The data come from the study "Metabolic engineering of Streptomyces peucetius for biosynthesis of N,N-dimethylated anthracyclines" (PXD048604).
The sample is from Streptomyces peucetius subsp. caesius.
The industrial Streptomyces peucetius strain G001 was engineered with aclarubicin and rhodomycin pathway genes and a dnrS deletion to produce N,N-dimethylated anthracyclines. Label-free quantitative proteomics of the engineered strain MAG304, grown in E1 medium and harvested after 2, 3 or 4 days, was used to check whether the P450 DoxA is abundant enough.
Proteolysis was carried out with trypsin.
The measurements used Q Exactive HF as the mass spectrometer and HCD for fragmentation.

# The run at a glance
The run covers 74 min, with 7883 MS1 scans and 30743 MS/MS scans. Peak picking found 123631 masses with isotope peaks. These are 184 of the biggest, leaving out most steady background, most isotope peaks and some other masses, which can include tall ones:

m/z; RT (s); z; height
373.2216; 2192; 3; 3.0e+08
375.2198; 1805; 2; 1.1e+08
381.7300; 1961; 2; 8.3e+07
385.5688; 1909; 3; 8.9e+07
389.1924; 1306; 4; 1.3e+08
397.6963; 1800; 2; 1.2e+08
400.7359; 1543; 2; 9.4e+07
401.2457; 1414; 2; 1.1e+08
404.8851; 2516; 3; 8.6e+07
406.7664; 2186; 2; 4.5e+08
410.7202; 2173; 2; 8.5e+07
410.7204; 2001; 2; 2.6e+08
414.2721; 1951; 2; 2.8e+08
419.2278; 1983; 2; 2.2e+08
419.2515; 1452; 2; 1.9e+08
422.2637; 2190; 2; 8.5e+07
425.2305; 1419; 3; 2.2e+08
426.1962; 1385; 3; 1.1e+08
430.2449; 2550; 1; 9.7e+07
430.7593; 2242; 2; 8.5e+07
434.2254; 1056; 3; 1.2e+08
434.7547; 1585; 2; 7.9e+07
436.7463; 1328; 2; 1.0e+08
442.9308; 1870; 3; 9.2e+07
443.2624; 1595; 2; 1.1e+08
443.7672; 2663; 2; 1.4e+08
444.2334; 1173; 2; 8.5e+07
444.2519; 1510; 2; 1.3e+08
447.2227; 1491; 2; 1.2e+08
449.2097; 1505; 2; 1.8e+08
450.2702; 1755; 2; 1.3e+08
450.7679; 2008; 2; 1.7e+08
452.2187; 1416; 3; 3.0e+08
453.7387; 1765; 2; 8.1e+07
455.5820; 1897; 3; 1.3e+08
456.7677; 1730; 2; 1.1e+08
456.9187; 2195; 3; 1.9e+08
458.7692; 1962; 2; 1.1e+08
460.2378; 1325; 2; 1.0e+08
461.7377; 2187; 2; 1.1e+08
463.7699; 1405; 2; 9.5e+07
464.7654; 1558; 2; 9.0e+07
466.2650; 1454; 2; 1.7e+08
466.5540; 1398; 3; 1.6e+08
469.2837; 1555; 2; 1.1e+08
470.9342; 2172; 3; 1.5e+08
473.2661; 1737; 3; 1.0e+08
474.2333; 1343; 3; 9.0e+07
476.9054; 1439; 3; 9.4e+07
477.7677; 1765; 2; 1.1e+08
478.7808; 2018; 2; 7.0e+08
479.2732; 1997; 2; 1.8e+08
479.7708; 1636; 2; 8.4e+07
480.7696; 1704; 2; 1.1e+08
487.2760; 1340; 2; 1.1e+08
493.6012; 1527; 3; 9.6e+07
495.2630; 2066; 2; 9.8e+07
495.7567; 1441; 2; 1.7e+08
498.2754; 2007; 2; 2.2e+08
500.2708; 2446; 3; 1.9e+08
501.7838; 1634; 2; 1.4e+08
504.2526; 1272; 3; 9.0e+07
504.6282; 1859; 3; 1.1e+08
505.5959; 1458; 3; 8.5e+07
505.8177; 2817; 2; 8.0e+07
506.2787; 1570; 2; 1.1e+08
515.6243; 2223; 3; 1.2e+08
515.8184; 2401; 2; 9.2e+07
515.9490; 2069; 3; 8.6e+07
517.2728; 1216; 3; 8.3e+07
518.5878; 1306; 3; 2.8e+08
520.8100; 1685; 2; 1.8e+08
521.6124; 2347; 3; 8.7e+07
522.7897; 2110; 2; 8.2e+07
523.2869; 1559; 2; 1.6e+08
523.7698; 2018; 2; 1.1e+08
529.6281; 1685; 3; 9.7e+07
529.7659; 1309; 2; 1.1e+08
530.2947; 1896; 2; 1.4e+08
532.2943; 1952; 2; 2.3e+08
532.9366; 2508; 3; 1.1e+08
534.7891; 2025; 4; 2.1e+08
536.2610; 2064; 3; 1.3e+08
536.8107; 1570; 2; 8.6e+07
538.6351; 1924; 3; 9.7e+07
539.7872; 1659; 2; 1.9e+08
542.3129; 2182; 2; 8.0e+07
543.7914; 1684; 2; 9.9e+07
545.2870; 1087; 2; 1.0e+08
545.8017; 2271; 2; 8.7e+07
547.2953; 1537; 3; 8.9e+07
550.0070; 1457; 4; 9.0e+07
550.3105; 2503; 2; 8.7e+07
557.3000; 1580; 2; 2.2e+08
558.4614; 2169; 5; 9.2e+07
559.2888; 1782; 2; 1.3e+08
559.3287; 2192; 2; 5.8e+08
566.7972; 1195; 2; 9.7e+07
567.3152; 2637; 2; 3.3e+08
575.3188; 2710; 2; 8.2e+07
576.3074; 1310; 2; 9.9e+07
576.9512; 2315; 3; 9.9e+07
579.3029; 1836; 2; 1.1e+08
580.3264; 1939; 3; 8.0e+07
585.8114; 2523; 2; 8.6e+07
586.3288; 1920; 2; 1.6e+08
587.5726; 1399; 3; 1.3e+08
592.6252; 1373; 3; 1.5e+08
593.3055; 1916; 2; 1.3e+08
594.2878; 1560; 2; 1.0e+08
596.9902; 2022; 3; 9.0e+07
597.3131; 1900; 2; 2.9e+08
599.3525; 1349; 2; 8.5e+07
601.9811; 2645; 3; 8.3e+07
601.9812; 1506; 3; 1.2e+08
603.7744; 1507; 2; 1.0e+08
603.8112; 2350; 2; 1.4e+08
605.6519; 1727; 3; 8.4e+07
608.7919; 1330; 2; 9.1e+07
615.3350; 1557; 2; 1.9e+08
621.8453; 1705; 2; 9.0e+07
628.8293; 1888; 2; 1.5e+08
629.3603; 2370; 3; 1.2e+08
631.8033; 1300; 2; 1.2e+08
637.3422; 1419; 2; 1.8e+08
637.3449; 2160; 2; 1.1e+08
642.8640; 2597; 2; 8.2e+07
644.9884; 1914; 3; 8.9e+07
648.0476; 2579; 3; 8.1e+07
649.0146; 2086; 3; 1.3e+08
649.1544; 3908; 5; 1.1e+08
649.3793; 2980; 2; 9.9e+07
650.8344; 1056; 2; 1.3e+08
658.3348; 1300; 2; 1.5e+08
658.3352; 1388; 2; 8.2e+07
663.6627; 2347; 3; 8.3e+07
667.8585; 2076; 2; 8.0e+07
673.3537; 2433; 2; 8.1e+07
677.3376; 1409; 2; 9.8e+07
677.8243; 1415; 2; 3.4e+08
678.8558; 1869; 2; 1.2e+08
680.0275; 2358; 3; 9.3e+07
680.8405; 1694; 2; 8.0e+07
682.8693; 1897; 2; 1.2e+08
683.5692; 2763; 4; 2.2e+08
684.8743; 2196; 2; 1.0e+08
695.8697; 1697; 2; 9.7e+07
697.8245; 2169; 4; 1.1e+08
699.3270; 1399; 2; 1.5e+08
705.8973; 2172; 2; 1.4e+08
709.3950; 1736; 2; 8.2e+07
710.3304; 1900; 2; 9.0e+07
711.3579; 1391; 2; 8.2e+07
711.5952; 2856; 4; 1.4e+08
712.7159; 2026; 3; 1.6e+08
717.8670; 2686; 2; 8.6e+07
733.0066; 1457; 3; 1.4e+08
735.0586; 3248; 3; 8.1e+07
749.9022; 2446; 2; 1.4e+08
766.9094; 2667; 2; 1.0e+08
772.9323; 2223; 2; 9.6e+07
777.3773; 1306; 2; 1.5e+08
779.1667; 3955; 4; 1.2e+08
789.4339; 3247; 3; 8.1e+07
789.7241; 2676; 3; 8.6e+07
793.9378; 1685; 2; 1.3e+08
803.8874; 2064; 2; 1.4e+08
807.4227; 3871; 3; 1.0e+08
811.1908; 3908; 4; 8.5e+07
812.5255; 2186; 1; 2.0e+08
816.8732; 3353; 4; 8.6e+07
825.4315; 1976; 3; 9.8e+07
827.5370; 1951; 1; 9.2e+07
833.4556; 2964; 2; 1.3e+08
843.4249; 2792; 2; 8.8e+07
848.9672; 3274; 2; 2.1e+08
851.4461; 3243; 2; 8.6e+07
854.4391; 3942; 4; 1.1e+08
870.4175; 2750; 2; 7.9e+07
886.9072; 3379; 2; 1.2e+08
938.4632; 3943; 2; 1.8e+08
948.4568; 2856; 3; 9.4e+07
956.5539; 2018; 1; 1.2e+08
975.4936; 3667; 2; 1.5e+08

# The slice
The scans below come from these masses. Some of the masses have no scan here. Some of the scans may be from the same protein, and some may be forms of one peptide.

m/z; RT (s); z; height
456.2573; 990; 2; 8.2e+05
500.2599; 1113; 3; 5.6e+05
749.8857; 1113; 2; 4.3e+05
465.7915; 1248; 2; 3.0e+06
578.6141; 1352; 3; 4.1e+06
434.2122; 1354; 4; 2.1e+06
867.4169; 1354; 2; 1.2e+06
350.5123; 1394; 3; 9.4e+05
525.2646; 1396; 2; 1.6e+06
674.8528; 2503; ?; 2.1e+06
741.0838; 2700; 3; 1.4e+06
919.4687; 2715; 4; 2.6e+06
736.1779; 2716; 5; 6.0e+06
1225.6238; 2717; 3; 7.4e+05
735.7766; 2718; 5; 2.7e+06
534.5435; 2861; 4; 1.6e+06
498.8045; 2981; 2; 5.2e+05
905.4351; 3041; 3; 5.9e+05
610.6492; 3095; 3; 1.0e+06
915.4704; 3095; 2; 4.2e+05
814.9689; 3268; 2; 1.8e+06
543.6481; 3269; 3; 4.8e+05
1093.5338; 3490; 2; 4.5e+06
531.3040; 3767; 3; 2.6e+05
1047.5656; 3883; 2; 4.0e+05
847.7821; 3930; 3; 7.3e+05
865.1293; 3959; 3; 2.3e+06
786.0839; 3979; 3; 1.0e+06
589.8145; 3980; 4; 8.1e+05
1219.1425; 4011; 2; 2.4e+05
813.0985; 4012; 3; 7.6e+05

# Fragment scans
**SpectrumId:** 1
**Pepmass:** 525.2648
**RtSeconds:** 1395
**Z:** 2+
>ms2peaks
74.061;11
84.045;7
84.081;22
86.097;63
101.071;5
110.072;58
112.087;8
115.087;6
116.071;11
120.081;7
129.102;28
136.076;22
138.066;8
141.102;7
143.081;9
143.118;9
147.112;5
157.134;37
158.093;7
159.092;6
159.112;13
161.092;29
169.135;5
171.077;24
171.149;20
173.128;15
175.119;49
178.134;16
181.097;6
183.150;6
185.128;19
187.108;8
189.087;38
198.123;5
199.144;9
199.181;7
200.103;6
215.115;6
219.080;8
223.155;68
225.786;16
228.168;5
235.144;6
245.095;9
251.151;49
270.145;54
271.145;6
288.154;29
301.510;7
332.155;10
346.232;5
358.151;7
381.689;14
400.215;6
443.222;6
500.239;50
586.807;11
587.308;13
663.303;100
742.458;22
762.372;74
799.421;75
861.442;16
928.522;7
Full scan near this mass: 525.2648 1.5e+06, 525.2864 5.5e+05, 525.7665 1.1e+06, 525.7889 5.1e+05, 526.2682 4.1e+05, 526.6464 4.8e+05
Explained peaks:
- 175.119: y(1)
- 443.222: y(3)
- 500.239: y(4)
- 663.303: y(5)
- 332.155: y(5)²⁺
- 762.372: y(6)
- 381.689: y(6)²⁺
- 861.442: y(7)
- 189.087: b(2)
- 288.154: b(3)
- 158.093: y(1)-NH3
- 171.077: b(2)-H2O
- 270.145: b(3)-H2O
- 74.061: a(1)
- 161.092: a(2)
- 159.112: internal SV-CO
- 171.149: internal VV-CO
- 187.108: internal SV
- 199.144: internal VV
- 358.151: internal YGH
- 110.072: imm. H
- 112.087: imm. R-NH3
- 136.076: imm. Y
Proposed peptide: TSVVYGHMR
How sure: very strong, 99%
Could also be: none

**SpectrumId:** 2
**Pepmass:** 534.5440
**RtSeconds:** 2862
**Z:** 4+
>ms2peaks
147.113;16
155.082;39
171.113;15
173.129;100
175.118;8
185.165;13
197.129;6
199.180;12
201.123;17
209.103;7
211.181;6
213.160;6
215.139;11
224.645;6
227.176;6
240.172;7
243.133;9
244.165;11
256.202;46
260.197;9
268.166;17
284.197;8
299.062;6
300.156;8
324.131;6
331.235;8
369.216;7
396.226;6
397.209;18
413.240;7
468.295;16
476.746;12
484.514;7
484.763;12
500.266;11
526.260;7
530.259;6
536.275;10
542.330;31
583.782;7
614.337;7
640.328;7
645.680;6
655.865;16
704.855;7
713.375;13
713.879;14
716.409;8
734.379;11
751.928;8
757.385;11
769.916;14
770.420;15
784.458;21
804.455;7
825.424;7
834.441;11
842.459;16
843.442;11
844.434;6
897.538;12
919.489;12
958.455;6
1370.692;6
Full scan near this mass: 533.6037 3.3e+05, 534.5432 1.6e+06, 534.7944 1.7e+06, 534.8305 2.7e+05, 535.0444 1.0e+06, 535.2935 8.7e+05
Explained peaks:
- 147.113: y(1)
- 260.197: y(2)
- 331.235: y(3)
- 468.295: y(4)
- 757.385: y(7)
- 655.865: y(12)²⁺
- 713.375: y(13)²⁺
- 769.916: y(14)²⁺
- 919.489: y(17)²⁺
- 645.680: y(18)³⁺
- 484.514: y(18)⁴⁺
- 201.123: b(2)
- 825.424: b(8)
- 834.441: b(16)²⁺
- 704.855: y(13)-NH3²⁺
- 173.129: a(2)
- 268.166: internal LPG
- 300.156: internal GLE
- 324.131: internal DHA
- 397.209: internal PGLE
- 413.240: internal GLEI
- 484.763: y(18)⁴⁺ 13C
- 713.879: y(13)²⁺ 13C
- 770.420: y(14)²⁺ 13C
Proposed peptide: SLPGLEIDGNR[Methyl]VISSDHALK
How sure: moderate, 70%
Could also be: SLPGLEIDGNRVISSD[Methyl]HALK - very weak, 5%; SLPGLEID[Methyl]GNRVISSDHALK - very weak, 5%; something unlisted - very weak, 20%

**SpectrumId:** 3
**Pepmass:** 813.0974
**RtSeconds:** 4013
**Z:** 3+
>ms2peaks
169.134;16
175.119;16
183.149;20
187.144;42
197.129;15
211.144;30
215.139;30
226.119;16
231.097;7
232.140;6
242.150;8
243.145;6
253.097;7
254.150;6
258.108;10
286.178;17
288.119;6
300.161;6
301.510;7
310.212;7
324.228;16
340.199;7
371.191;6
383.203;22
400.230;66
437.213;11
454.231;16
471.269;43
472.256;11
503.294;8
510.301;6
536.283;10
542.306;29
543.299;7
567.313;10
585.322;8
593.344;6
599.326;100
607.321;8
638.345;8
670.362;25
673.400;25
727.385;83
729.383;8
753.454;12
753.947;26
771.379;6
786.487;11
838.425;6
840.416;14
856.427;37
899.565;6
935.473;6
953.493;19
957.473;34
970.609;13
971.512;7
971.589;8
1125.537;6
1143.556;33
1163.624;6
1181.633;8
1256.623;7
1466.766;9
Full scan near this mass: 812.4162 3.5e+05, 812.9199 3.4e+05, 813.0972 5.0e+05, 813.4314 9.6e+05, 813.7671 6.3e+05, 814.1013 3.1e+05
Explained peaks:
- 175.119: y(1)
- 232.140: y(2)
- 400.230: y(4)
- 471.269: y(5)
- 542.306: y(6)
- 599.326: y(7)
- 300.161: y(7)²⁺
- 670.362: y(8)
- 727.385: y(9)
- 856.427: y(10)
- 957.473: y(11)
- 1143.556: y(12)
- 1256.623: y(13)
- 1466.766: y(15)
- 215.139: b(2)
- 286.178: b(3)
- 585.322: b(6)
- 771.379: b(8)
- 971.512: b(10)
- 1181.633: b(12)
- 383.203: y(4)-NH3
- 838.425: y(10)-H2O
- 1125.537: y(12)-H2O
- 197.129: b(2)-H2O
- 454.231: b(5)-H2O
- 567.313: b(6)-H2O
- 638.345: b(7)-H2O
- 840.416: b(9)-H2O
- 953.493: b(10)-H2O
- 1163.624: b(12)-H2O
- 187.144: a(2)
- 183.149: internal LP-CO
- 211.144: internal LP
- 226.119: internal PAG
- 231.097: internal TE
- 258.108: internal AAD
- 288.119: internal TEG
- 324.228: internal LPL
- 371.191: internal LAAD
Proposed peptide: TLAADLADSLPLIWTEGAGAAPAGR
How sure: very strong, 99%
Could also be: none
From: Mannose-6-phosphate isomerase (OGH68_13770, A0ABY6I623)
Apparently also in the isolation window: GALFDTIIVPPNQVAILGIGATVR, charge 3, m/z 812.47; its peaks: b(3) 242.150, y(5) 503.294, y(7) 673.400, y(8) 786.487, y(9) 899.565, y(10) 970.609

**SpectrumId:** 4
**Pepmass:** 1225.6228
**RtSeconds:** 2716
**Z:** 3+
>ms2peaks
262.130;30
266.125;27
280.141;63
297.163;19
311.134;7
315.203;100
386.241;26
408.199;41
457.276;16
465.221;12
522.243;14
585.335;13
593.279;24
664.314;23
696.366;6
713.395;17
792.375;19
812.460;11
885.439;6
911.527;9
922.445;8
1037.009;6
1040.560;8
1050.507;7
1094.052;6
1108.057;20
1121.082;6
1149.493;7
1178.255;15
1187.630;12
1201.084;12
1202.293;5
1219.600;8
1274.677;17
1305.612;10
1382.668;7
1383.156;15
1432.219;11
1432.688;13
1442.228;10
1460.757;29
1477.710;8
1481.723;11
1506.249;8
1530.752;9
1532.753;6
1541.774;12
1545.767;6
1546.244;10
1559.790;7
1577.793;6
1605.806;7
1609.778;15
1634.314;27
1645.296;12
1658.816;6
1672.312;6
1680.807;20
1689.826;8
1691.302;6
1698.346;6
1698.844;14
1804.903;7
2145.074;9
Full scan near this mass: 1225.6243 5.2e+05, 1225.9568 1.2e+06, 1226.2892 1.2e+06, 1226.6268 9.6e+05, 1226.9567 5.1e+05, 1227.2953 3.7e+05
Explained peaks:
- 315.203: y(3)
- 386.241: y(4)
- 457.276: y(5)
- 585.335: y(6)
- 713.395: y(7)
- 812.460: y(8)
- 911.527: y(9)
- 1040.560: y(10)
- 1187.630: y(11)
- 1274.677: y(12)
- 1460.757: y(13)
- 1804.903: y(17)
- 2145.074: y(21)
- 1442.228: y(29)²⁺
- 1506.249: y(30)²⁺
- 1541.774: y(31)²⁺
- 1605.806: y(33)²⁺
- 1634.314: y(34)²⁺
- 1698.346: y(35)²⁺
- 1178.255: y(36)³⁺
- 280.141: b(3)
- 408.199: b(4)
- 465.221: b(5)
- 522.243: b(6)
- 593.279: b(7)
- 664.314: b(8)
- 792.375: b(9)
- 1149.493: b(14)
- 1305.612: b(15)
- 1530.752: b(17)
- 1698.844: b(19)
- 885.439: b(20)²⁺
- 1108.057: b(25)²⁺
- 1201.084: b(26)²⁺
- 1382.668: b(29)²⁺
- 1432.219: b(30)²⁺
- 1481.723: b(31)²⁺
- 1545.767: b(32)²⁺
- 1609.778: b(33)²⁺
- 1645.296: b(34)²⁺
- 1680.807: b(35)²⁺
- 696.366: y(7)-NH3
- 1689.826: y(35)-NH3²⁺
- 262.130: b(3)-H2O
- 1672.312: b(35)-NH3²⁺
- 1219.600: p-H2O³⁺
- 266.125: internal HQ
Proposed peptide: AAHQGGAAQGGGGERPKPAATGSTVWSFEVVQQAAPKA
How sure: very strong, 99%
Could also be: none

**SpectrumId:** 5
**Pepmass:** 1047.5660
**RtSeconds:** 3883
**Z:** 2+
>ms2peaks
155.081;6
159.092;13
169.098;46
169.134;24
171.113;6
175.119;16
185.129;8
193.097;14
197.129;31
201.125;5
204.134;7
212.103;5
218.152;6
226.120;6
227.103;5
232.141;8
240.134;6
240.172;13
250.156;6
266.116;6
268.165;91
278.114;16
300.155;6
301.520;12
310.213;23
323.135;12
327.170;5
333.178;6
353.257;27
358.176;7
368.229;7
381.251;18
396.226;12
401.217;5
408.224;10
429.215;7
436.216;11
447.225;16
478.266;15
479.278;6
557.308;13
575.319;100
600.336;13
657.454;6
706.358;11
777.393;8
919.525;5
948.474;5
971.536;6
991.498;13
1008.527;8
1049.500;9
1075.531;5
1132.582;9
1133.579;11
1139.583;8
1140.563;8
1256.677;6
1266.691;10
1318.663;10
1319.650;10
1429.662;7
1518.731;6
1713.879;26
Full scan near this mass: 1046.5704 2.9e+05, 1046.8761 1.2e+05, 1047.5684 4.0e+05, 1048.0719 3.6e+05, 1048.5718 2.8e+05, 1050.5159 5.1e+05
Explained peaks:
- 218.152: y(2)
- 478.266: y(4)
- 575.319: y(5)
- 706.358: y(6)
- 777.393: y(7)
- 1132.582: y(11)
- 1318.663: y(12)
- 1713.879: y(16)
- 169.098: b(2)
- 268.165: b(3)
- 381.251: b(4)
- 201.125: y(2)-NH3
- 250.156: b(3)-H2O
- 240.172: a(3)
- 353.257: a(4)
- 169.134: internal PV-CO
- 171.113: internal VA
- 185.129: internal LA
- 197.129: internal PV
- 310.213: internal PVI
- 358.176: internal PPY
- 396.226: internal PVAQ
- 429.215: internal PPYA
- 159.092: imm. W
- 1133.579: y(11) 13C
Proposed peptide: APVIPVAQWGANLAMPPYAK
How sure: very strong, 99%
Could also be: none
From: 1-acyl-sn-glycerol-3-phosphate acyltransferase (OGH68_26350, A0ABY6ID43)

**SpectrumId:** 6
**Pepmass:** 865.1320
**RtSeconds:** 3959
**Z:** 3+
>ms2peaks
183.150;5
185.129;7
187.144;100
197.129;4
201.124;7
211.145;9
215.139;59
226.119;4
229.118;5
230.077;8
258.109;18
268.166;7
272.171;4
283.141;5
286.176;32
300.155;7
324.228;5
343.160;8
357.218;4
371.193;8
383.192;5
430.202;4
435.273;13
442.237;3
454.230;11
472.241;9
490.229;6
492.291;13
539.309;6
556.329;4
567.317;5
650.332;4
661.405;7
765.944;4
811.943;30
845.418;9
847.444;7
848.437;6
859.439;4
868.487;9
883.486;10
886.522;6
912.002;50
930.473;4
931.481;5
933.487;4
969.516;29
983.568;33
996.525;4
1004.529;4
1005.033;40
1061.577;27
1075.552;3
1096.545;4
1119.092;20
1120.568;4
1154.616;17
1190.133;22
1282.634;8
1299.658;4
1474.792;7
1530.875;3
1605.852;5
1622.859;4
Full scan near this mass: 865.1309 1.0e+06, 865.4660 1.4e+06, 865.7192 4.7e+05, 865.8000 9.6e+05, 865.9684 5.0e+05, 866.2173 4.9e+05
Relative to scan 3, this peptide measures about 156.10 Da heavier. Shared peaks include scan 3's b(2) and b(3). Moved by the same mass: that scan's y(4) to 556.329 (y(5) here), y(9) to 883.486 (y(10) here), y(12) to 1299.658 (y(13) here).
Explained peaks:
- 556.329: y(5)
- 883.486: y(10)
- 1299.658: y(13)
- 650.332: y(13)²⁺
- 811.943: y(16)²⁺
- 868.487: y(17)²⁺
- 912.002: y(18)²⁺
- 969.516: y(19)²⁺
- 1005.033: y(20)²⁺
- 1061.577: y(21)²⁺
- 1119.092: y(22)²⁺
- 1154.616: y(23)²⁺
- 1190.133: y(24)²⁺
- 215.139: b(2)
- 286.176: b(3)
- 472.241: b(5)
- 539.309: y(5)-NH3
- 1096.545: y(12)-NH3
- 1282.634: y(13)-NH3
- 1605.852: y(16)-NH3
- 996.525: y(20)-NH3²⁺
- 197.129: b(2)-H2O
- 268.166: b(3)-H2O
- 454.230: b(5)-H2O
- 567.317: b(6)-H2O
- 187.144: a(2)
- 183.150: internal LP-CO
- 185.129: internal LA
- 201.124: internal SL
- 211.145: internal LP
- 226.119: internal PAG
- 229.118: internal DL
- 258.109: internal AAD
- 300.155: internal ADL
- 324.228: internal LPL
- 371.193: internal LAAD
Proposed peptide: TLAADLADSLPLIWTEGAGAAPAGRR
How sure: strong, 90%
Could also be: none
From: Mannose-6-phosphate isomerase (OGH68_13770, A0ABY6I623)

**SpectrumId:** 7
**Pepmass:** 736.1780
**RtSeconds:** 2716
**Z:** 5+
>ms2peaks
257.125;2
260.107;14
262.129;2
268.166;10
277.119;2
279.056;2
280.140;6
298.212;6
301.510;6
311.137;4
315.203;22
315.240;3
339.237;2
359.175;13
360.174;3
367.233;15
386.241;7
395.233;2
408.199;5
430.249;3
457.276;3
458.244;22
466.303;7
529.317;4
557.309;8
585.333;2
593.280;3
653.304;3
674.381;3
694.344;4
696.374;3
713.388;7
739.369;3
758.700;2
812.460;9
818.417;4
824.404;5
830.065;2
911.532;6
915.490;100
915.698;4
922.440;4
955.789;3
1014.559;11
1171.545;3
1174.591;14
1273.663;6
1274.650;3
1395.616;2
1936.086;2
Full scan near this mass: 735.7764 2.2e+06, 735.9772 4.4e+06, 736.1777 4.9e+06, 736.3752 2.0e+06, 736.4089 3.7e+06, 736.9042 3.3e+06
Explained peaks:
- 315.203: y(3)
- 386.241: y(4)
- 457.276: y(5)
- 585.333: y(6)
- 713.388: y(7)
- 812.460: y(8)
- 911.532: y(9)
- 1274.650: y(12)
- 280.140: b(3)
- 408.199: b(4)
- 593.280: b(7)
- 653.304: b(15)²⁺
- 830.065: b(27)³⁺
- 696.374: y(7)-NH3
- 262.129: b(3)-H2O
- 257.125: internal AQG
Proposed peptide: AAHQGGAAQGGGGERPKPAATGSTVWSFEVVQQAAPKA at M+2
How sure: strong, 90%
Could also be: none

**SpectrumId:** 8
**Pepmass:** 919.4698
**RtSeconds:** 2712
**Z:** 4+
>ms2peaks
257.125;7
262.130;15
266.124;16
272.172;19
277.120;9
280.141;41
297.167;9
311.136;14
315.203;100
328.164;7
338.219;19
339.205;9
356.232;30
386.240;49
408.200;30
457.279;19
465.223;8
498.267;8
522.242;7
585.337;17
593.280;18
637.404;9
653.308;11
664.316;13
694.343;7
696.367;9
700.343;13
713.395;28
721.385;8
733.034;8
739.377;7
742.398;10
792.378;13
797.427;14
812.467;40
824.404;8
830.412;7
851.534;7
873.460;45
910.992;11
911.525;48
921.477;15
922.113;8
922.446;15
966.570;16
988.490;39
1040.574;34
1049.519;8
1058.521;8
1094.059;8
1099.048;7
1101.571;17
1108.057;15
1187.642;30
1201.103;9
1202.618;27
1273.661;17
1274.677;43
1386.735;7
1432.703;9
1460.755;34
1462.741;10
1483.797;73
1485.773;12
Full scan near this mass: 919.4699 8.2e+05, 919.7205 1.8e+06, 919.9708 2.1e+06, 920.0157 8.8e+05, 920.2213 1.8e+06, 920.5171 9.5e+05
Same neutral mass as scan 4, at another charge and at about the same time. Shared peaks include scan 4's y(6), y(7), y(8), y(9), y(10), y(11), y(12) and y(13).
Explained peaks:
- 315.203: y(3)
- 386.240: y(4)
- 457.279: y(5)
- 585.337: y(6)
- 713.395: y(7)
- 812.467: y(8)
- 911.525: y(9)
- 1040.574: y(10)
- 1187.642: y(11)
- 1274.677: y(12)
- 1460.755: y(13)
- 280.141: b(3)
- 408.200: b(4)
- 465.223: b(5)
- 522.242: b(6)
- 593.280: b(7)
- 664.316: b(8)
- 792.378: b(9)
- 653.308: b(15)²⁺
- 1058.521: b(24)²⁺
- 1108.057: b(25)²⁺
- 1201.103: b(26)²⁺
- 922.113: b(29)³⁺
- 696.367: y(7)-NH3
- 262.130: b(3)-H2O
- 1049.519: b(24)-H2O²⁺
- 1099.048: b(25)-H2O²⁺
- 257.125: internal QQ
- 266.124: internal HQ
- 277.120: internal FE
- 328.164: internal QQA
- 922.446: b(29)³⁺ 13C
Proposed peptide: AAHQGGAAQGGGGERPKPAATGSTVWSFEVVQQAAPKA
How sure: very strong, 99%
Could also be: none

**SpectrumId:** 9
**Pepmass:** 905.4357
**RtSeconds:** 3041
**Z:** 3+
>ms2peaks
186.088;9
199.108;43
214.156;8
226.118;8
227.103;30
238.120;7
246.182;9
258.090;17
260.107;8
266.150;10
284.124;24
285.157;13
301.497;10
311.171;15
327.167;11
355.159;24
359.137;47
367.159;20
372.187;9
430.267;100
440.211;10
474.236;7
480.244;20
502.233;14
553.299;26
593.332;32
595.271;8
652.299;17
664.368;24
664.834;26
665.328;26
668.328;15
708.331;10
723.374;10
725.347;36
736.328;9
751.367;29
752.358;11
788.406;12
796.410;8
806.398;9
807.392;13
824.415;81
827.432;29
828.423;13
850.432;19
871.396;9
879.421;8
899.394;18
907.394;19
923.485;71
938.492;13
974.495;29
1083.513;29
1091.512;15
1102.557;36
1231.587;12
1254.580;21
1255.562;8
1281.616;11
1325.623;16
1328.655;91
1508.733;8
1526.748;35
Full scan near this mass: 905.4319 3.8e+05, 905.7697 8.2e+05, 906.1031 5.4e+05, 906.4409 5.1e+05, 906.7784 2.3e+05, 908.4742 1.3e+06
Explained peaks: no assignments
Proposed peptide: not identified

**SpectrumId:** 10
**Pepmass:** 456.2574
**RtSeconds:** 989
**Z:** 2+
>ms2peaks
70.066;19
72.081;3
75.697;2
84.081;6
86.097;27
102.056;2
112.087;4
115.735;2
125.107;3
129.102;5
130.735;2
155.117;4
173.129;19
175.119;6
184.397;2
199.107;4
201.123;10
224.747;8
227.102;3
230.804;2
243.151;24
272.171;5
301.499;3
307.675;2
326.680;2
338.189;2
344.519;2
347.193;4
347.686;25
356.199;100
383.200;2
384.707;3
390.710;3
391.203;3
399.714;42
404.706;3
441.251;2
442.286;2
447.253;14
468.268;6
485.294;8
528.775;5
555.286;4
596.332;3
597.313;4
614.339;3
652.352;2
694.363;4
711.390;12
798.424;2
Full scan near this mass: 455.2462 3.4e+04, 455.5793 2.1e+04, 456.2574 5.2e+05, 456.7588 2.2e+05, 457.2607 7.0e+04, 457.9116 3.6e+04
Explained peaks:
- 175.119: y(1)
- 272.171: y(2)
- 485.294: y(4)
- 243.151: y(4)²⁺
- 614.339: y(5)
- 307.675: y(5)²⁺
- 711.390: y(6)
- 356.199: y(6)²⁺
- 798.424: y(7)
- 399.714: y(7)²⁺
- 201.123: b(2)
- 468.268: y(4)-NH3
- 596.332: y(5)-H2O
- 597.313: y(5)-NH3
- 694.363: y(6)-NH3
- 347.193: y(6)-H2O²⁺
- 347.686: y(6)-NH3²⁺
- 390.710: y(7)-H2O²⁺
- 391.203: y(7)-NH3²⁺
- 173.129: a(2)
- 447.253: p-H2O²⁺
- 199.107: internal PE-CO
- 227.102: internal PE
- 70.066: imm. P
- 86.097: imm. L/I
- 102.056: imm. E
- 112.087: imm. R-NH3
Proposed peptide: LSPEGRPR
How sure: very strong, 99%
Could also be: none
From: Mannose-6-phosphate isomerase (OGH68_13770, A0ABY6I623)

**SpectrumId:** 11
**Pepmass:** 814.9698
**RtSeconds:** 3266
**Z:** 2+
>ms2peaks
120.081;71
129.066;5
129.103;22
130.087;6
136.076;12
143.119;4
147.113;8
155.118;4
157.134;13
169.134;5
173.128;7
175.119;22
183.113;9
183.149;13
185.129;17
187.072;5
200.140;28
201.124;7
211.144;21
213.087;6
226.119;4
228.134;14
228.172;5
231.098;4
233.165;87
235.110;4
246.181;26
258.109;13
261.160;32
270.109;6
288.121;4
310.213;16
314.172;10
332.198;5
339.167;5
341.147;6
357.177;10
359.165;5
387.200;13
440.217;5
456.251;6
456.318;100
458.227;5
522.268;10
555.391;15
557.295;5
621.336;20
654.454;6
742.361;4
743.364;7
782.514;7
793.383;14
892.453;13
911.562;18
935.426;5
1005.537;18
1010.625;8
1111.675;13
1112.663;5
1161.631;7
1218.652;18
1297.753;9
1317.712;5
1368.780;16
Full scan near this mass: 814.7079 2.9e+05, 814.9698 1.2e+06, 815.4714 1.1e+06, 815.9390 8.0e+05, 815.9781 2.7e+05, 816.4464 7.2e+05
Explained peaks:
- 147.113: y(1)
- 246.181: y(2)
- 456.318: y(4)
- 555.391: y(5)
- 654.454: y(6)
- 782.514: y(7)
- 911.562: y(8)
- 1010.625: y(9)
- 1111.675: y(10)
- 1297.753: y(12)
- 1368.780: y(13)
- 261.160: b(2)
- 332.198: b(3)
- 129.103: y(1)-H2O
- 130.087: y(1)-NH3
- 228.172: y(2)-H2O
- 233.165: a(2)
- 129.066: internal AG
- 173.128: internal TV-CO
- 183.113: internal TV-H2O
- 183.149: internal PI-CO
- 187.072: internal GE
- 200.140: internal QV-CO
- 201.124: internal TV
- 211.144: internal PI
- 213.087: internal ET-H2O
- 228.134: internal QV
- 231.098: internal ET
- 258.109: internal EQ
- 270.109: internal GET-H2O
- 288.121: internal GET
- 310.213: internal VPI
- 339.167: internal VEQ-H2O
- 357.177: internal VEQ
- 458.227: internal TVEQ
- 120.081: imm. F
Proposed peptide: FIAGETVEQVVPIVK
How sure: very strong, 99%
Could also be: none
From: proline dehydrogenase (OGH68_26090, A0ABY6IC61)
Apparently also in the isolation window: ALEVGGVIVGDVPSYR, charge 2, m/z 815.95; its peaks: y(1) 175.119, b(2) 185.129, b(3) 314.172, y(4) 522.268, y(5) 621.336, y(7) 793.383, y(8) 892.453, y(9) 1005.537, y(11) 1161.631, y(12) 1218.652, y(13) 1317.712

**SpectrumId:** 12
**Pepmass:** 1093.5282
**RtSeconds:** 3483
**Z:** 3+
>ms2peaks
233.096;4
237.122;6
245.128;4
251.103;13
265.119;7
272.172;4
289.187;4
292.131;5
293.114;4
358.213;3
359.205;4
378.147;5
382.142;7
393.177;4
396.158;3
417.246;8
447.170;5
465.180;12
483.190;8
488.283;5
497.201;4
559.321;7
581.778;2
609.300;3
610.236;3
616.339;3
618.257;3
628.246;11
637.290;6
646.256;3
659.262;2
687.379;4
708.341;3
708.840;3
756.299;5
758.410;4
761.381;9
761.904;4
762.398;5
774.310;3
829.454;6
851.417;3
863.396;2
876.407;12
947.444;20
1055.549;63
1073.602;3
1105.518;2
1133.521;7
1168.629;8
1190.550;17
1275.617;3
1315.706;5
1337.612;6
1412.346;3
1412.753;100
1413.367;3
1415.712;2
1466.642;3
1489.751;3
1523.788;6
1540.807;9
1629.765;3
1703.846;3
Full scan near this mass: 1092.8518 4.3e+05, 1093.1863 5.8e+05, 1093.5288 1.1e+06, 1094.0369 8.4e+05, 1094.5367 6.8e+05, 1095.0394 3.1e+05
Explained peaks:
- 289.187: y(3)
- 417.246: y(5)
- 488.283: y(6)
- 559.321: y(7)
- 761.381: y(9)
- 876.407: y(10)
- 947.444: y(11)
- 1133.521: y(12)
- 1190.550: y(13)
- 1337.612: y(14)
- 1466.642: y(15)
- 851.417: b(8)
- 1489.751: b(14)
- 497.201: internal YEFG
- 637.290: internal PTETAH
Proposed peptide: TLPTETAHPELEGLGTYEFGWADSDAAGAAAK at M+2
How sure: strong, 90%
Could also be: none

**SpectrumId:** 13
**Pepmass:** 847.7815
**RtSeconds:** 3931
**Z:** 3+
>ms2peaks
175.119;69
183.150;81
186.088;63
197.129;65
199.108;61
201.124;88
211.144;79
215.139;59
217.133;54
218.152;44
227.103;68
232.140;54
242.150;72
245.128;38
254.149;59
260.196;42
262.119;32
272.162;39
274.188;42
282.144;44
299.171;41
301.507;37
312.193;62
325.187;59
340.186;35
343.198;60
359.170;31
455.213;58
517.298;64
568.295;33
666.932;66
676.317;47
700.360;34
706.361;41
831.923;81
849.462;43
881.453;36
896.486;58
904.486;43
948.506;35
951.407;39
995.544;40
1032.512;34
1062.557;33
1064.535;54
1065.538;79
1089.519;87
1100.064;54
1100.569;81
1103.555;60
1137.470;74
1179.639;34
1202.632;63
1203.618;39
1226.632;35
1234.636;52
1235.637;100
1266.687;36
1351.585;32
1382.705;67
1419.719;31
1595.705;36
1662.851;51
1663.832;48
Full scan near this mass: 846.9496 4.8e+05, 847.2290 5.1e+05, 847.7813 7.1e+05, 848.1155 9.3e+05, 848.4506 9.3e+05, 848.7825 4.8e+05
Explained peaks:
- 218.152: y(2)
- 896.486: y(8)
- 995.544: y(9)
- 1266.687: y(12)
- 201.124: b(2)
Proposed peptide: SLGQLVASATAEM[Oxidation]SALVHDEIALAK
How sure: weak, 55%
Could also be: something unlisted - weak, 45%

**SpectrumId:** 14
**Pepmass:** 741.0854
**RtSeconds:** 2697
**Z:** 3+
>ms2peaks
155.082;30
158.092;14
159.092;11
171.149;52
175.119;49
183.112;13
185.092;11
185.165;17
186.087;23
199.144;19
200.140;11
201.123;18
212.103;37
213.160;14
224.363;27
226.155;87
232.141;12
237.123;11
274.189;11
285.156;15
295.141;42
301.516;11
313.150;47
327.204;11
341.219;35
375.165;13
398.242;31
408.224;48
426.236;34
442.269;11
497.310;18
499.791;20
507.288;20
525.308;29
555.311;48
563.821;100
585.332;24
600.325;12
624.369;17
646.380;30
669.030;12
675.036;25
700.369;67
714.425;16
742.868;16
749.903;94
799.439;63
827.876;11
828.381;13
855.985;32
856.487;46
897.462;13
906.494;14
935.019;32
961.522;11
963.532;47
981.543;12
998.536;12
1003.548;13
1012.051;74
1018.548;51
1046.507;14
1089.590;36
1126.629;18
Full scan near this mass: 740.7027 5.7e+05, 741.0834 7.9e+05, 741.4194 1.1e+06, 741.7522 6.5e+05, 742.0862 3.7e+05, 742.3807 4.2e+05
Explained peaks:
- 175.119: y(1)
- 499.791: y(9)²⁺
- 1126.629: y(10)
- 563.821: y(10)²⁺
- 700.369: y(13)²⁺
- 749.903: y(14)²⁺
- 799.439: y(15)²⁺
- 855.985: y(16)²⁺
- 906.494: y(17)²⁺
- 935.019: y(18)²⁺
- 963.532: y(19)²⁺
- 1012.051: y(20)²⁺
- 675.036: y(20)³⁺
- 199.144: b(2)
- 624.369: b(7)
- 158.092: y(1)-NH3
- 981.543: y(9)-NH3
- 555.311: y(10)-NH3²⁺
- 1003.548: y(20)-NH3²⁺
- 171.149: a(2)
- 155.082: internal PG
- 185.165: internal LV-CO
- 212.103: internal PGG
- 213.160: internal LV
- 313.150: internal PGGT
- 426.236: internal PGGTL
- 525.308: internal PGGTLV
- 856.487: y(16)²⁺ 13C
Proposed peptide: VVPGGTLVVSADQPGAVELTRR
How sure: very strong, 99%
Could also be: none

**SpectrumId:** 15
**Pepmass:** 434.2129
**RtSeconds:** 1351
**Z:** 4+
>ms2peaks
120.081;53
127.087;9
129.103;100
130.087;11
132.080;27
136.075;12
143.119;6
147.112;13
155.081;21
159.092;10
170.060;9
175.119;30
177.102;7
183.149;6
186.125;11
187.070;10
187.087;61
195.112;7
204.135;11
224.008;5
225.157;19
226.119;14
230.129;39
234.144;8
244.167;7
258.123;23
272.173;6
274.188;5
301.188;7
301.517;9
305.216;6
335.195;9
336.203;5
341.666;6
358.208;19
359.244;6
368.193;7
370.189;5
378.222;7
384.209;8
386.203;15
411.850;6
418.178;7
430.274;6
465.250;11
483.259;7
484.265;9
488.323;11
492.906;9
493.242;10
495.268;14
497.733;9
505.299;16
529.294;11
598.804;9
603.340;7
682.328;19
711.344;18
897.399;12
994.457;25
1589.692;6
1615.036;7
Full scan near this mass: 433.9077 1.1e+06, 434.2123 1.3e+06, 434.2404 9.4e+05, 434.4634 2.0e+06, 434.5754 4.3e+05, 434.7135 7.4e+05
Explained peaks:
- 147.112: y(1)
- 244.167: y(2)
- 301.188: y(3)
- 358.208: y(4)
- 495.268: y(5)
- 711.344: y(7)
- 897.399: y(9)
- 994.457: y(10)
- 497.733: y(10)²⁺
- 492.906: y(15)³⁺
- 258.123: b(2)
- 129.103: y(1)-H2O
- 130.087: y(1)-NH3
- 230.129: a(2)
- 226.119: internal PGA
- 386.203: internal GAKE
- 483.259: internal PGAKE
- 159.092: imm. W
- 493.242: y(15)³⁺ 13C
Proposed peptide: AWPGAKEPGESEHGGPK
How sure: very strong, 99%
Could also be: none
From: NADH-quinone oxidoreductase subunit C (OGH68_21435, A0ABY6ICS8)

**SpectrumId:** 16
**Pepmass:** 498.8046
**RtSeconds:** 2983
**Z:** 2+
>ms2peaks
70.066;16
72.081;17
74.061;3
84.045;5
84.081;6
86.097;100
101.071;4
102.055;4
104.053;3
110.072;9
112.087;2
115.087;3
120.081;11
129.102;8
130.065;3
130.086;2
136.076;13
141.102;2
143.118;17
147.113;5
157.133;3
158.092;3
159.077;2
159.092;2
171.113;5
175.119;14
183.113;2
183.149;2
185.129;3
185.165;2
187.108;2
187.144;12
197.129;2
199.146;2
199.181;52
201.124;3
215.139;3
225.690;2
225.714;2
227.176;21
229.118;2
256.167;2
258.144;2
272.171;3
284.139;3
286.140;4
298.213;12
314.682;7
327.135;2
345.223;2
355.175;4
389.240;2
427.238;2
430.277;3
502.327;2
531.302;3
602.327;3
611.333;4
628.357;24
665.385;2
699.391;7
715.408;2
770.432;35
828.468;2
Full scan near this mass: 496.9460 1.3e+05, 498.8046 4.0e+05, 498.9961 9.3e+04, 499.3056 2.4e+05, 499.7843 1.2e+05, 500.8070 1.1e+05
Explained peaks:
- 175.119: y(1)
- 345.223: y(3)
- 531.302: y(4)
- 628.357: y(5)
- 314.682: y(5)²⁺
- 699.391: y(6)
- 770.432: y(7)
- 227.176: b(2)
- 298.213: b(3)
- 158.092: y(1)-NH3
- 611.333: y(5)-NH3
- 199.181: a(2)
- 143.118: internal AV-CO
- 157.133: internal IA-CO
- 171.113: internal AV
- 185.129: internal IA
- 256.167: internal IAA
- 284.139: internal PW
- 355.175: internal APW
- 70.066: imm. P
- 72.081: imm. V
- 86.097: imm. L/I
- 112.087: imm. R-NH3
- 159.092: imm. W
Proposed peptide: LIAAPWAVR
How sure: very strong, 99%
Could also be: none

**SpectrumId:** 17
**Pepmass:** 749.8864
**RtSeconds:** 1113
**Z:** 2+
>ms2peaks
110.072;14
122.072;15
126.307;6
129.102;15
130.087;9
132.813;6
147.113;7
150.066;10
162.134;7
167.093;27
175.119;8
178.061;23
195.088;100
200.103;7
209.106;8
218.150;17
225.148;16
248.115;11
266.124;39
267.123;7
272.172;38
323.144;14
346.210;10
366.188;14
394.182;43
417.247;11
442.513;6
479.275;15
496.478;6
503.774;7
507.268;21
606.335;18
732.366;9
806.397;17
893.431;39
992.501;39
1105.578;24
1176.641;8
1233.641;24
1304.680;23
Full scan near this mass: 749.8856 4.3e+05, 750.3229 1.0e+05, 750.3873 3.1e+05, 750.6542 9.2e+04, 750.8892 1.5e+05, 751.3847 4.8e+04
Explained peaks:
- 147.113: y(1)
- 218.150: y(2)
- 346.210: y(3)
- 417.247: y(4)
- 806.397: y(9)
- 893.431: y(10)
- 992.501: y(11)
- 1105.578: y(12)
- 1233.641: y(14)
- 1304.680: y(15)
- 195.088: b(2)
- 266.124: b(3)
- 323.144: b(4)
- 394.182: b(5)
- 507.268: b(6)
- 606.335: b(7)
- 129.102: y(1)-H2O
- 130.087: y(1)-NH3
- 366.188: y(8)-H2O²⁺
- 248.115: b(3)-H2O
- 167.093: a(2)
- 479.275: a(6)
- 200.103: internal AQ
- 110.072: imm. H
Proposed peptide: GHAGAIVSGSSGTAQAK
How sure: very strong, 99%
Could also be: none

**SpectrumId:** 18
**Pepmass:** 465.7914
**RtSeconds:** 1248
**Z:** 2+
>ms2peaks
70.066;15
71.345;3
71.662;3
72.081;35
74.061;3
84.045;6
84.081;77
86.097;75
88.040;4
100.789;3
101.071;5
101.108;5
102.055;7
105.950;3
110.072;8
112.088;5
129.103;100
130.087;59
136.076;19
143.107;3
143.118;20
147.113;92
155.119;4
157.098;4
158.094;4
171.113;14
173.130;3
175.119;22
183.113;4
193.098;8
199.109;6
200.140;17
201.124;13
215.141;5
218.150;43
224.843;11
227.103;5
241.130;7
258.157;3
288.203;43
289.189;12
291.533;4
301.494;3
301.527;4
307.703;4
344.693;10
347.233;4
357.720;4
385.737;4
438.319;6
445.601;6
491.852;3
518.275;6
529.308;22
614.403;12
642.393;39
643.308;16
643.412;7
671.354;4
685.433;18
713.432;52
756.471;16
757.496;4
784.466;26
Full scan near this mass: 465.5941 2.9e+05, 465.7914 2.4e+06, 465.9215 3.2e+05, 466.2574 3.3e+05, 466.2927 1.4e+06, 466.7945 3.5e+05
Explained peaks:
- 147.113: y(1)
- 218.150: y(2)
- 289.189: y(3)
- 258.157: b(2)
- 529.308: b(5)
- 642.393: b(6)
- 713.432: b(7)
- 784.466: b(8)
- 129.103: y(1)-H2O
- 130.087: y(1)-NH3
- 200.140: y(2)-H2O
- 201.124: y(2)-NH3
- 241.130: b(2)-NH3
- 74.061: a(1)
- 614.403: a(6)
- 685.433: a(7)
- 756.471: a(8)
- 72.081: imm. V
- 84.081: imm. K-NH3
- 86.097: imm. L/I
- 101.108: imm. K
- 112.088: imm. R-NH3
Proposed peptide: TRVTALAAK
How sure: very strong, 99%
Could also be: none

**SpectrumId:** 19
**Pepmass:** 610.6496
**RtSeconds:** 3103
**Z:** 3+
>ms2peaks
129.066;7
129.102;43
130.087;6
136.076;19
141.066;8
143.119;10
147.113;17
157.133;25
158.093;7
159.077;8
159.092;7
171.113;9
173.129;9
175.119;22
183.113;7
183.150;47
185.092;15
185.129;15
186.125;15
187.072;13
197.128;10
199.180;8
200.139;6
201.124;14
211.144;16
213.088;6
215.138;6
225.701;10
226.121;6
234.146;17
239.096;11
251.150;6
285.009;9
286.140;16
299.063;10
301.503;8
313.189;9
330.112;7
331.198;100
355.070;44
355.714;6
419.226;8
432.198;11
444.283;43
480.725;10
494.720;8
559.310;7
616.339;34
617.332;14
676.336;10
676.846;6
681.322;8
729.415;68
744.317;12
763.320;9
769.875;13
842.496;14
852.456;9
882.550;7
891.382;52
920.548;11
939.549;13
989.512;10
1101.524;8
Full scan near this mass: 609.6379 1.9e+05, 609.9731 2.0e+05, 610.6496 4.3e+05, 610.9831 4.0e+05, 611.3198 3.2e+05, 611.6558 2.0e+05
Explained peaks:
- 147.113: y(1)
- 234.146: y(2)
- 331.198: y(3)
- 444.283: y(4)
- 559.310: y(5)
- 729.415: y(7)
- 842.496: y(8)
- 939.549: y(9)
- 129.066: b(2)
- 744.317: b(8)
- 891.382: b(9)
- 494.720: b(10)²⁺
- 1101.524: b(11)
- 129.102: y(1)-H2O
- 130.087: y(1)-NH3
- 313.189: y(3)-H2O
- 158.093: a(3)
- 143.119: internal LG-CO
- 159.077: internal GE-CO
- 171.113: internal LG
- 183.150: internal PI-CO
- 185.092: internal PS
- 186.125: internal GK
- 187.072: internal GE
- 211.144: internal PI
- 286.140: internal LGD
Proposed peptide: GAGEGKEDFPILGDLPSK
How sure: very strong, 99%
Could also be: none

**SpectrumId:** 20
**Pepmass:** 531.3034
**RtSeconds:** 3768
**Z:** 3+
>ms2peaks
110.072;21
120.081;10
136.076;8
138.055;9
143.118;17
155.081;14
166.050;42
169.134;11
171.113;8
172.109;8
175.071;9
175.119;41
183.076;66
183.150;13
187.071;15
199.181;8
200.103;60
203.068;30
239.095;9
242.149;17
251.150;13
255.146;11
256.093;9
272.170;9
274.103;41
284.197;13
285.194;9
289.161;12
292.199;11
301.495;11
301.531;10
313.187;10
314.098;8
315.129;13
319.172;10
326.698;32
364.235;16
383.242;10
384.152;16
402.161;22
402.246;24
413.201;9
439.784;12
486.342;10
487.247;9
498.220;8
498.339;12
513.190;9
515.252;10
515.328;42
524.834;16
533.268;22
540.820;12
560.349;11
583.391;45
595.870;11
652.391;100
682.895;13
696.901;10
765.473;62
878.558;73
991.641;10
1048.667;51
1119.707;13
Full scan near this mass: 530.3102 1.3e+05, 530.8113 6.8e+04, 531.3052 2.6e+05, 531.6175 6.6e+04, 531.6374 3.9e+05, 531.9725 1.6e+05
Explained peaks:
- 175.119: y(1)
- 289.161: y(2)
- 402.246: y(3)
- 515.328: y(4)
- 652.391: y(5)
- 326.698: y(5)²⁺
- 765.473: y(6)
- 383.242: y(6)²⁺
- 878.558: y(7)
- 439.784: y(7)²⁺
- 991.641: y(8)
- 1048.667: y(9)
- 524.834: y(9)²⁺
- 1119.707: y(10)
- 560.349: y(10)²⁺
- 595.870: y(11)²⁺
- 696.901: y(13)²⁺
- 200.103: b(2)
- 402.161: b(4)
- 183.076: b(2)-NH3
- 384.152: b(4)-H2O
- 172.109: a(2)
- 143.118: internal GI-CO
- 171.113: internal GI
- 175.071: internal SD-CO
- 187.071: internal DA
- 203.068: internal SD
- 242.149: internal AGI
- 251.150: internal IH
- 256.093: internal SDA-H2O
- 274.103: internal SDA
- 284.197: internal GIL
- 313.187: internal AAGI
- 315.129: internal DAAG
- 364.235: internal LIH
- 110.072: imm. H
Proposed peptide: AQSDAAGILIHLLNR
How sure: very strong, 99%
Could also be: none

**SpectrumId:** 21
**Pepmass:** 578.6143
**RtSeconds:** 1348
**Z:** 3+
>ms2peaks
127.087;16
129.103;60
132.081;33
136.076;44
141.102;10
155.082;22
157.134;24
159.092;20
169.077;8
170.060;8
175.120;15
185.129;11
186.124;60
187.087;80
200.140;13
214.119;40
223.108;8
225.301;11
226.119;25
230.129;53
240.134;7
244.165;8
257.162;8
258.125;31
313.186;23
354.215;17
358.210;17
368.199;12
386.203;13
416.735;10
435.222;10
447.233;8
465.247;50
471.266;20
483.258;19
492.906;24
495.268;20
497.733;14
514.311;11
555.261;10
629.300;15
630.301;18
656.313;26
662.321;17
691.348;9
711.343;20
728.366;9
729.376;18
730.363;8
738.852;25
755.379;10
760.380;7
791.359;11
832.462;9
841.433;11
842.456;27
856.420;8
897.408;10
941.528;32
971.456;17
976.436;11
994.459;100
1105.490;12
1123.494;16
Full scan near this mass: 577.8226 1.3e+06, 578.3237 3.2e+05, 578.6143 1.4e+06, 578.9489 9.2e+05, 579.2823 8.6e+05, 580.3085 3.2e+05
Same neutral mass as scan 15, in a different charge state and at about the same time. Recurring here: scan 15's y(2), y(4), y(5), y(7), y(9), y(10), y(10)²⁺ and y(15)³⁺.
Explained peaks:
- 244.165: y(2)
- 358.210: y(4)
- 495.268: y(5)
- 711.343: y(7)
- 897.408: y(9)
- 994.459: y(10)
- 497.733: y(10)²⁺
- 1123.494: y(11)
- 738.852: y(15)²⁺
- 492.906: y(15)³⁺
- 258.125: b(2)
- 129.103: y(1)-H2O
- 1105.490: y(11)-H2O
- 230.129: a(2)
- 226.119: internal PGA
- 257.162: internal GAK
- 354.215: internal PGAK
- 386.203: internal GAKE
- 483.258: internal PGAKE
- 159.092: imm. W
Proposed peptide: AWPGAKEPGESEHGGPK
How sure: strong, 95%
Could also be: none
From: NADH-quinone oxidoreductase subunit C (OGH68_21435, A0ABY6ICS8)

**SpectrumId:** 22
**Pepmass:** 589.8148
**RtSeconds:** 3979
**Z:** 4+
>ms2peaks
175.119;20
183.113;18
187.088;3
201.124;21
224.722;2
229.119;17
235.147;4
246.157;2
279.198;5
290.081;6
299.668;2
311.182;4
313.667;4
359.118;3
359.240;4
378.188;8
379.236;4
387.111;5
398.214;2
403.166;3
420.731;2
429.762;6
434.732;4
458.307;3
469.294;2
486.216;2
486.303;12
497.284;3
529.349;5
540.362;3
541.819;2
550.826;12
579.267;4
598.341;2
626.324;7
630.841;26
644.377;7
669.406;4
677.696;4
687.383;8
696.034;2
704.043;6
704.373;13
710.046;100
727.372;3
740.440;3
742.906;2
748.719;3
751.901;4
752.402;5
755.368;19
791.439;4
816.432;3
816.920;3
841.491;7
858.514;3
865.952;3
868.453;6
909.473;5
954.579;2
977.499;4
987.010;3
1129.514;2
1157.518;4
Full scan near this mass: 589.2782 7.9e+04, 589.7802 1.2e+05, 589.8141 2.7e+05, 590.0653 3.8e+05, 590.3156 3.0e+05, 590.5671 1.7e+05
Explained peaks:
- 175.119: y(1)
- 279.198: y(4)²⁺
- 379.236: y(6)²⁺
- 858.514: y(7)
- 429.762: y(7)²⁺
- 486.303: y(8)²⁺
- 550.826: y(9)²⁺
- 630.841: y(10)²⁺
- 687.383: y(11)²⁺
- 751.901: y(12)²⁺
- 816.432: y(13)²⁺
- 865.952: y(14)²⁺
- 909.473: y(15)²⁺
- 677.696: y(17)³⁺
- 710.046: y(18)³⁺
- 229.119: b(2)
- 626.324: b(6)
- 313.667: b(6)²⁺
- 540.362: y(4)-NH3
- 669.406: y(5)-NH3
- 740.440: y(6)-NH3
- 841.491: y(7)-NH3
- 954.579: y(8)-NH3
- 541.819: y(9)-H2O²⁺
- 742.906: y(12)-H2O²⁺
- 201.124: a(2)
- 290.081: internal C[Carbamidomethyl]E
- 311.182: internal PGR
- 398.214: internal PGRS
- 403.166: internal ELC[Carbamidomethyl]
- 497.284: internal PGRSV
- 752.402: y(12)²⁺ 13C
Proposed peptide: IDPGRSVEELC[Carbamidomethyl]ELTAELLRR
How sure: very strong, 99%
Could also be: none

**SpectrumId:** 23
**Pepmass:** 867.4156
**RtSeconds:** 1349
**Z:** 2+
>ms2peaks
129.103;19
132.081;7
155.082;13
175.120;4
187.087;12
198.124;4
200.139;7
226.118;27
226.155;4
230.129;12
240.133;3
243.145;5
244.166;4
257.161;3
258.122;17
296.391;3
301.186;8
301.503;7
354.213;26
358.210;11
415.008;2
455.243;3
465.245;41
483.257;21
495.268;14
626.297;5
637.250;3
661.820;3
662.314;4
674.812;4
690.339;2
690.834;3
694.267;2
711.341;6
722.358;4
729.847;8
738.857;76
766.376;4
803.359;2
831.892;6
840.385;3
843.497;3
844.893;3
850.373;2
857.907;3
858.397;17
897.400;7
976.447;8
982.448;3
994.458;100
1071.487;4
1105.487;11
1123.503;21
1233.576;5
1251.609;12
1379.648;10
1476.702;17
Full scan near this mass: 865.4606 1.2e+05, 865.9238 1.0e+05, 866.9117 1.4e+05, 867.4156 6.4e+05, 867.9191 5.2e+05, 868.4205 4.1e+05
The same neutral mass as scan 21, at another charge and at about the same time. Shared peaks include that scan's y(2), y(4), y(5), y(7), y(9), y(10), y(11) and y(15)²⁺.
Explained peaks:
- 244.166: y(2)
- 301.186: y(3)
- 358.210: y(4)
- 495.268: y(5)
- 711.341: y(7)
- 840.385: y(8)
- 897.400: y(9)
- 994.458: y(10)
- 1123.503: y(11)
- 1251.609: y(12)
- 626.297: y(12)²⁺
- 661.820: y(13)²⁺
- 1379.648: y(14)
- 690.339: y(14)²⁺
- 1476.702: y(15)
- 738.857: y(15)²⁺
- 831.892: y(16)²⁺
- 258.122: b(2)
- 129.103: y(1)-H2O
- 226.155: y(2)-H2O
- 976.447: y(10)-H2O
- 1105.487: y(11)-H2O
- 1233.576: y(12)-H2O
- 729.847: y(15)-H2O²⁺
- 722.358: b(7)-H2O
- 230.129: a(2)
- 858.397: p-H2O²⁺
- 155.082: internal PG
- 200.139: internal AK
- 226.118: internal PGA
- 257.161: internal GAK
- 354.213: internal PGAK
- 483.257: internal PGAKE
- 690.834: y(14)²⁺ 13C
Proposed peptide: AWPGAKEPGESEHGGPK
How sure: very strong, 99%
Could also be: none
From: NADH-quinone oxidoreductase subunit C (OGH68_21435, A0ABY6ICS8)

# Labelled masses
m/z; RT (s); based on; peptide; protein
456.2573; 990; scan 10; LSPEGRPR; Mannose-6-phosphate isomerase (A0ABY6I623)
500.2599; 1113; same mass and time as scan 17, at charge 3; GHAGAIVSGSSGTAQAK; -
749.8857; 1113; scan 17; GHAGAIVSGSSGTAQAK; -
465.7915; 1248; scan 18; TRVTALAAK; -
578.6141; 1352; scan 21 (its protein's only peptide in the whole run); AWPGAKEPGESEHGGPK; NADH-quinone oxidoreductase subunit C (A0ABY6ICS8) (rests on one peptide)
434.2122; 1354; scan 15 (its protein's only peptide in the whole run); AWPGAKEPGESEHGGPK; NADH-quinone oxidoreductase subunit C (A0ABY6ICS8) (rests on one peptide)
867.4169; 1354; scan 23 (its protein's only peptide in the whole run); AWPGAKEPGESEHGGPK; NADH-quinone oxidoreductase subunit C (A0ABY6ICS8) (rests on one peptide)
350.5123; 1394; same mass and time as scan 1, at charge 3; TSVVYGHMR; -
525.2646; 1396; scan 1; TSVVYGHMR; -
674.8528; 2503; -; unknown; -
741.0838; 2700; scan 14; VVPGGTLVVSADQPGAVELTRR; -
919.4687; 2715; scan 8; AAHQGGAAQGGGGERPKPAATGSTVWSFEVVQQAAPKA; -
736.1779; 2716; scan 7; AAHQGGAAQGGGGERPKPAATGSTVWSFEVVQQAAPKA at M+2; -
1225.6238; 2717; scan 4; AAHQGGAAQGGGGERPKPAATGSTVWSFEVVQQAAPKA; -
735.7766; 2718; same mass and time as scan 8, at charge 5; AAHQGGAAQGGGGERPKPAATGSTVWSFEVVQQAAPKA; -
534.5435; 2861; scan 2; SLPGLEIDGNR[Methyl]VISSDHALK (site uncertain); -
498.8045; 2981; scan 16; LIAAPWAVR; -
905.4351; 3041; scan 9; unknown; -
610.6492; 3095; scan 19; GAGEGKEDFPILGDLPSK; -
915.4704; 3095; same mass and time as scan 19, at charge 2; GAGEGKEDFPILGDLPSK; -
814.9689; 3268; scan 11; FIAGETVEQVVPIVK; proline dehydrogenase (A0ABY6IC61)
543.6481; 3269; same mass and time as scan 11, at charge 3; FIAGETVEQVVPIVK; proline dehydrogenase (A0ABY6IC61)
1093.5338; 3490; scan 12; TLPTETAHPELEGLGTYEFGWADSDAAGAAAK at M+2; -
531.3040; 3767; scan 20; AQSDAAGILIHLLNR; -
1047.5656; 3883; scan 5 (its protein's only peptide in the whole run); APVIPVAQWGANLAMPPYAK; 1-acyl-sn-glycerol-3-phosphate acyltransferase (A0ABY6ID43) (rests on one peptide)
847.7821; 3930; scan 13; SLGQLVASATAEM[Oxidation]SALVHDEIALAK (uncertain); -
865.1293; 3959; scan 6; TLAADLADSLPLIWTEGAGAAPAGRR; Mannose-6-phosphate isomerase (A0ABY6I623)
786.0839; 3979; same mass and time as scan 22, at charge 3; IDPGRSVEELC[Carbamidomethyl]ELTAELLRR; -
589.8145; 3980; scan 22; IDPGRSVEELC[Carbamidomethyl]ELTAELLRR; -
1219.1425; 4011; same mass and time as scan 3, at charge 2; TLAADLADSLPLIWTEGAGAAPAGR; Mannose-6-phosphate isomerase (A0ABY6I623)
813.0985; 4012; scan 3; TLAADLADSLPLIWTEGAGAAPAGR; Mannose-6-phosphate isomerase (A0ABY6I623)

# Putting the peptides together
- Scans 3, 6 and 10: 3 peptides of Mannose-6-phosphate isomerase (OGH68_13770, A0ABY6I623). These scans cover residues 47-54 and 232-257 of its 380 residues.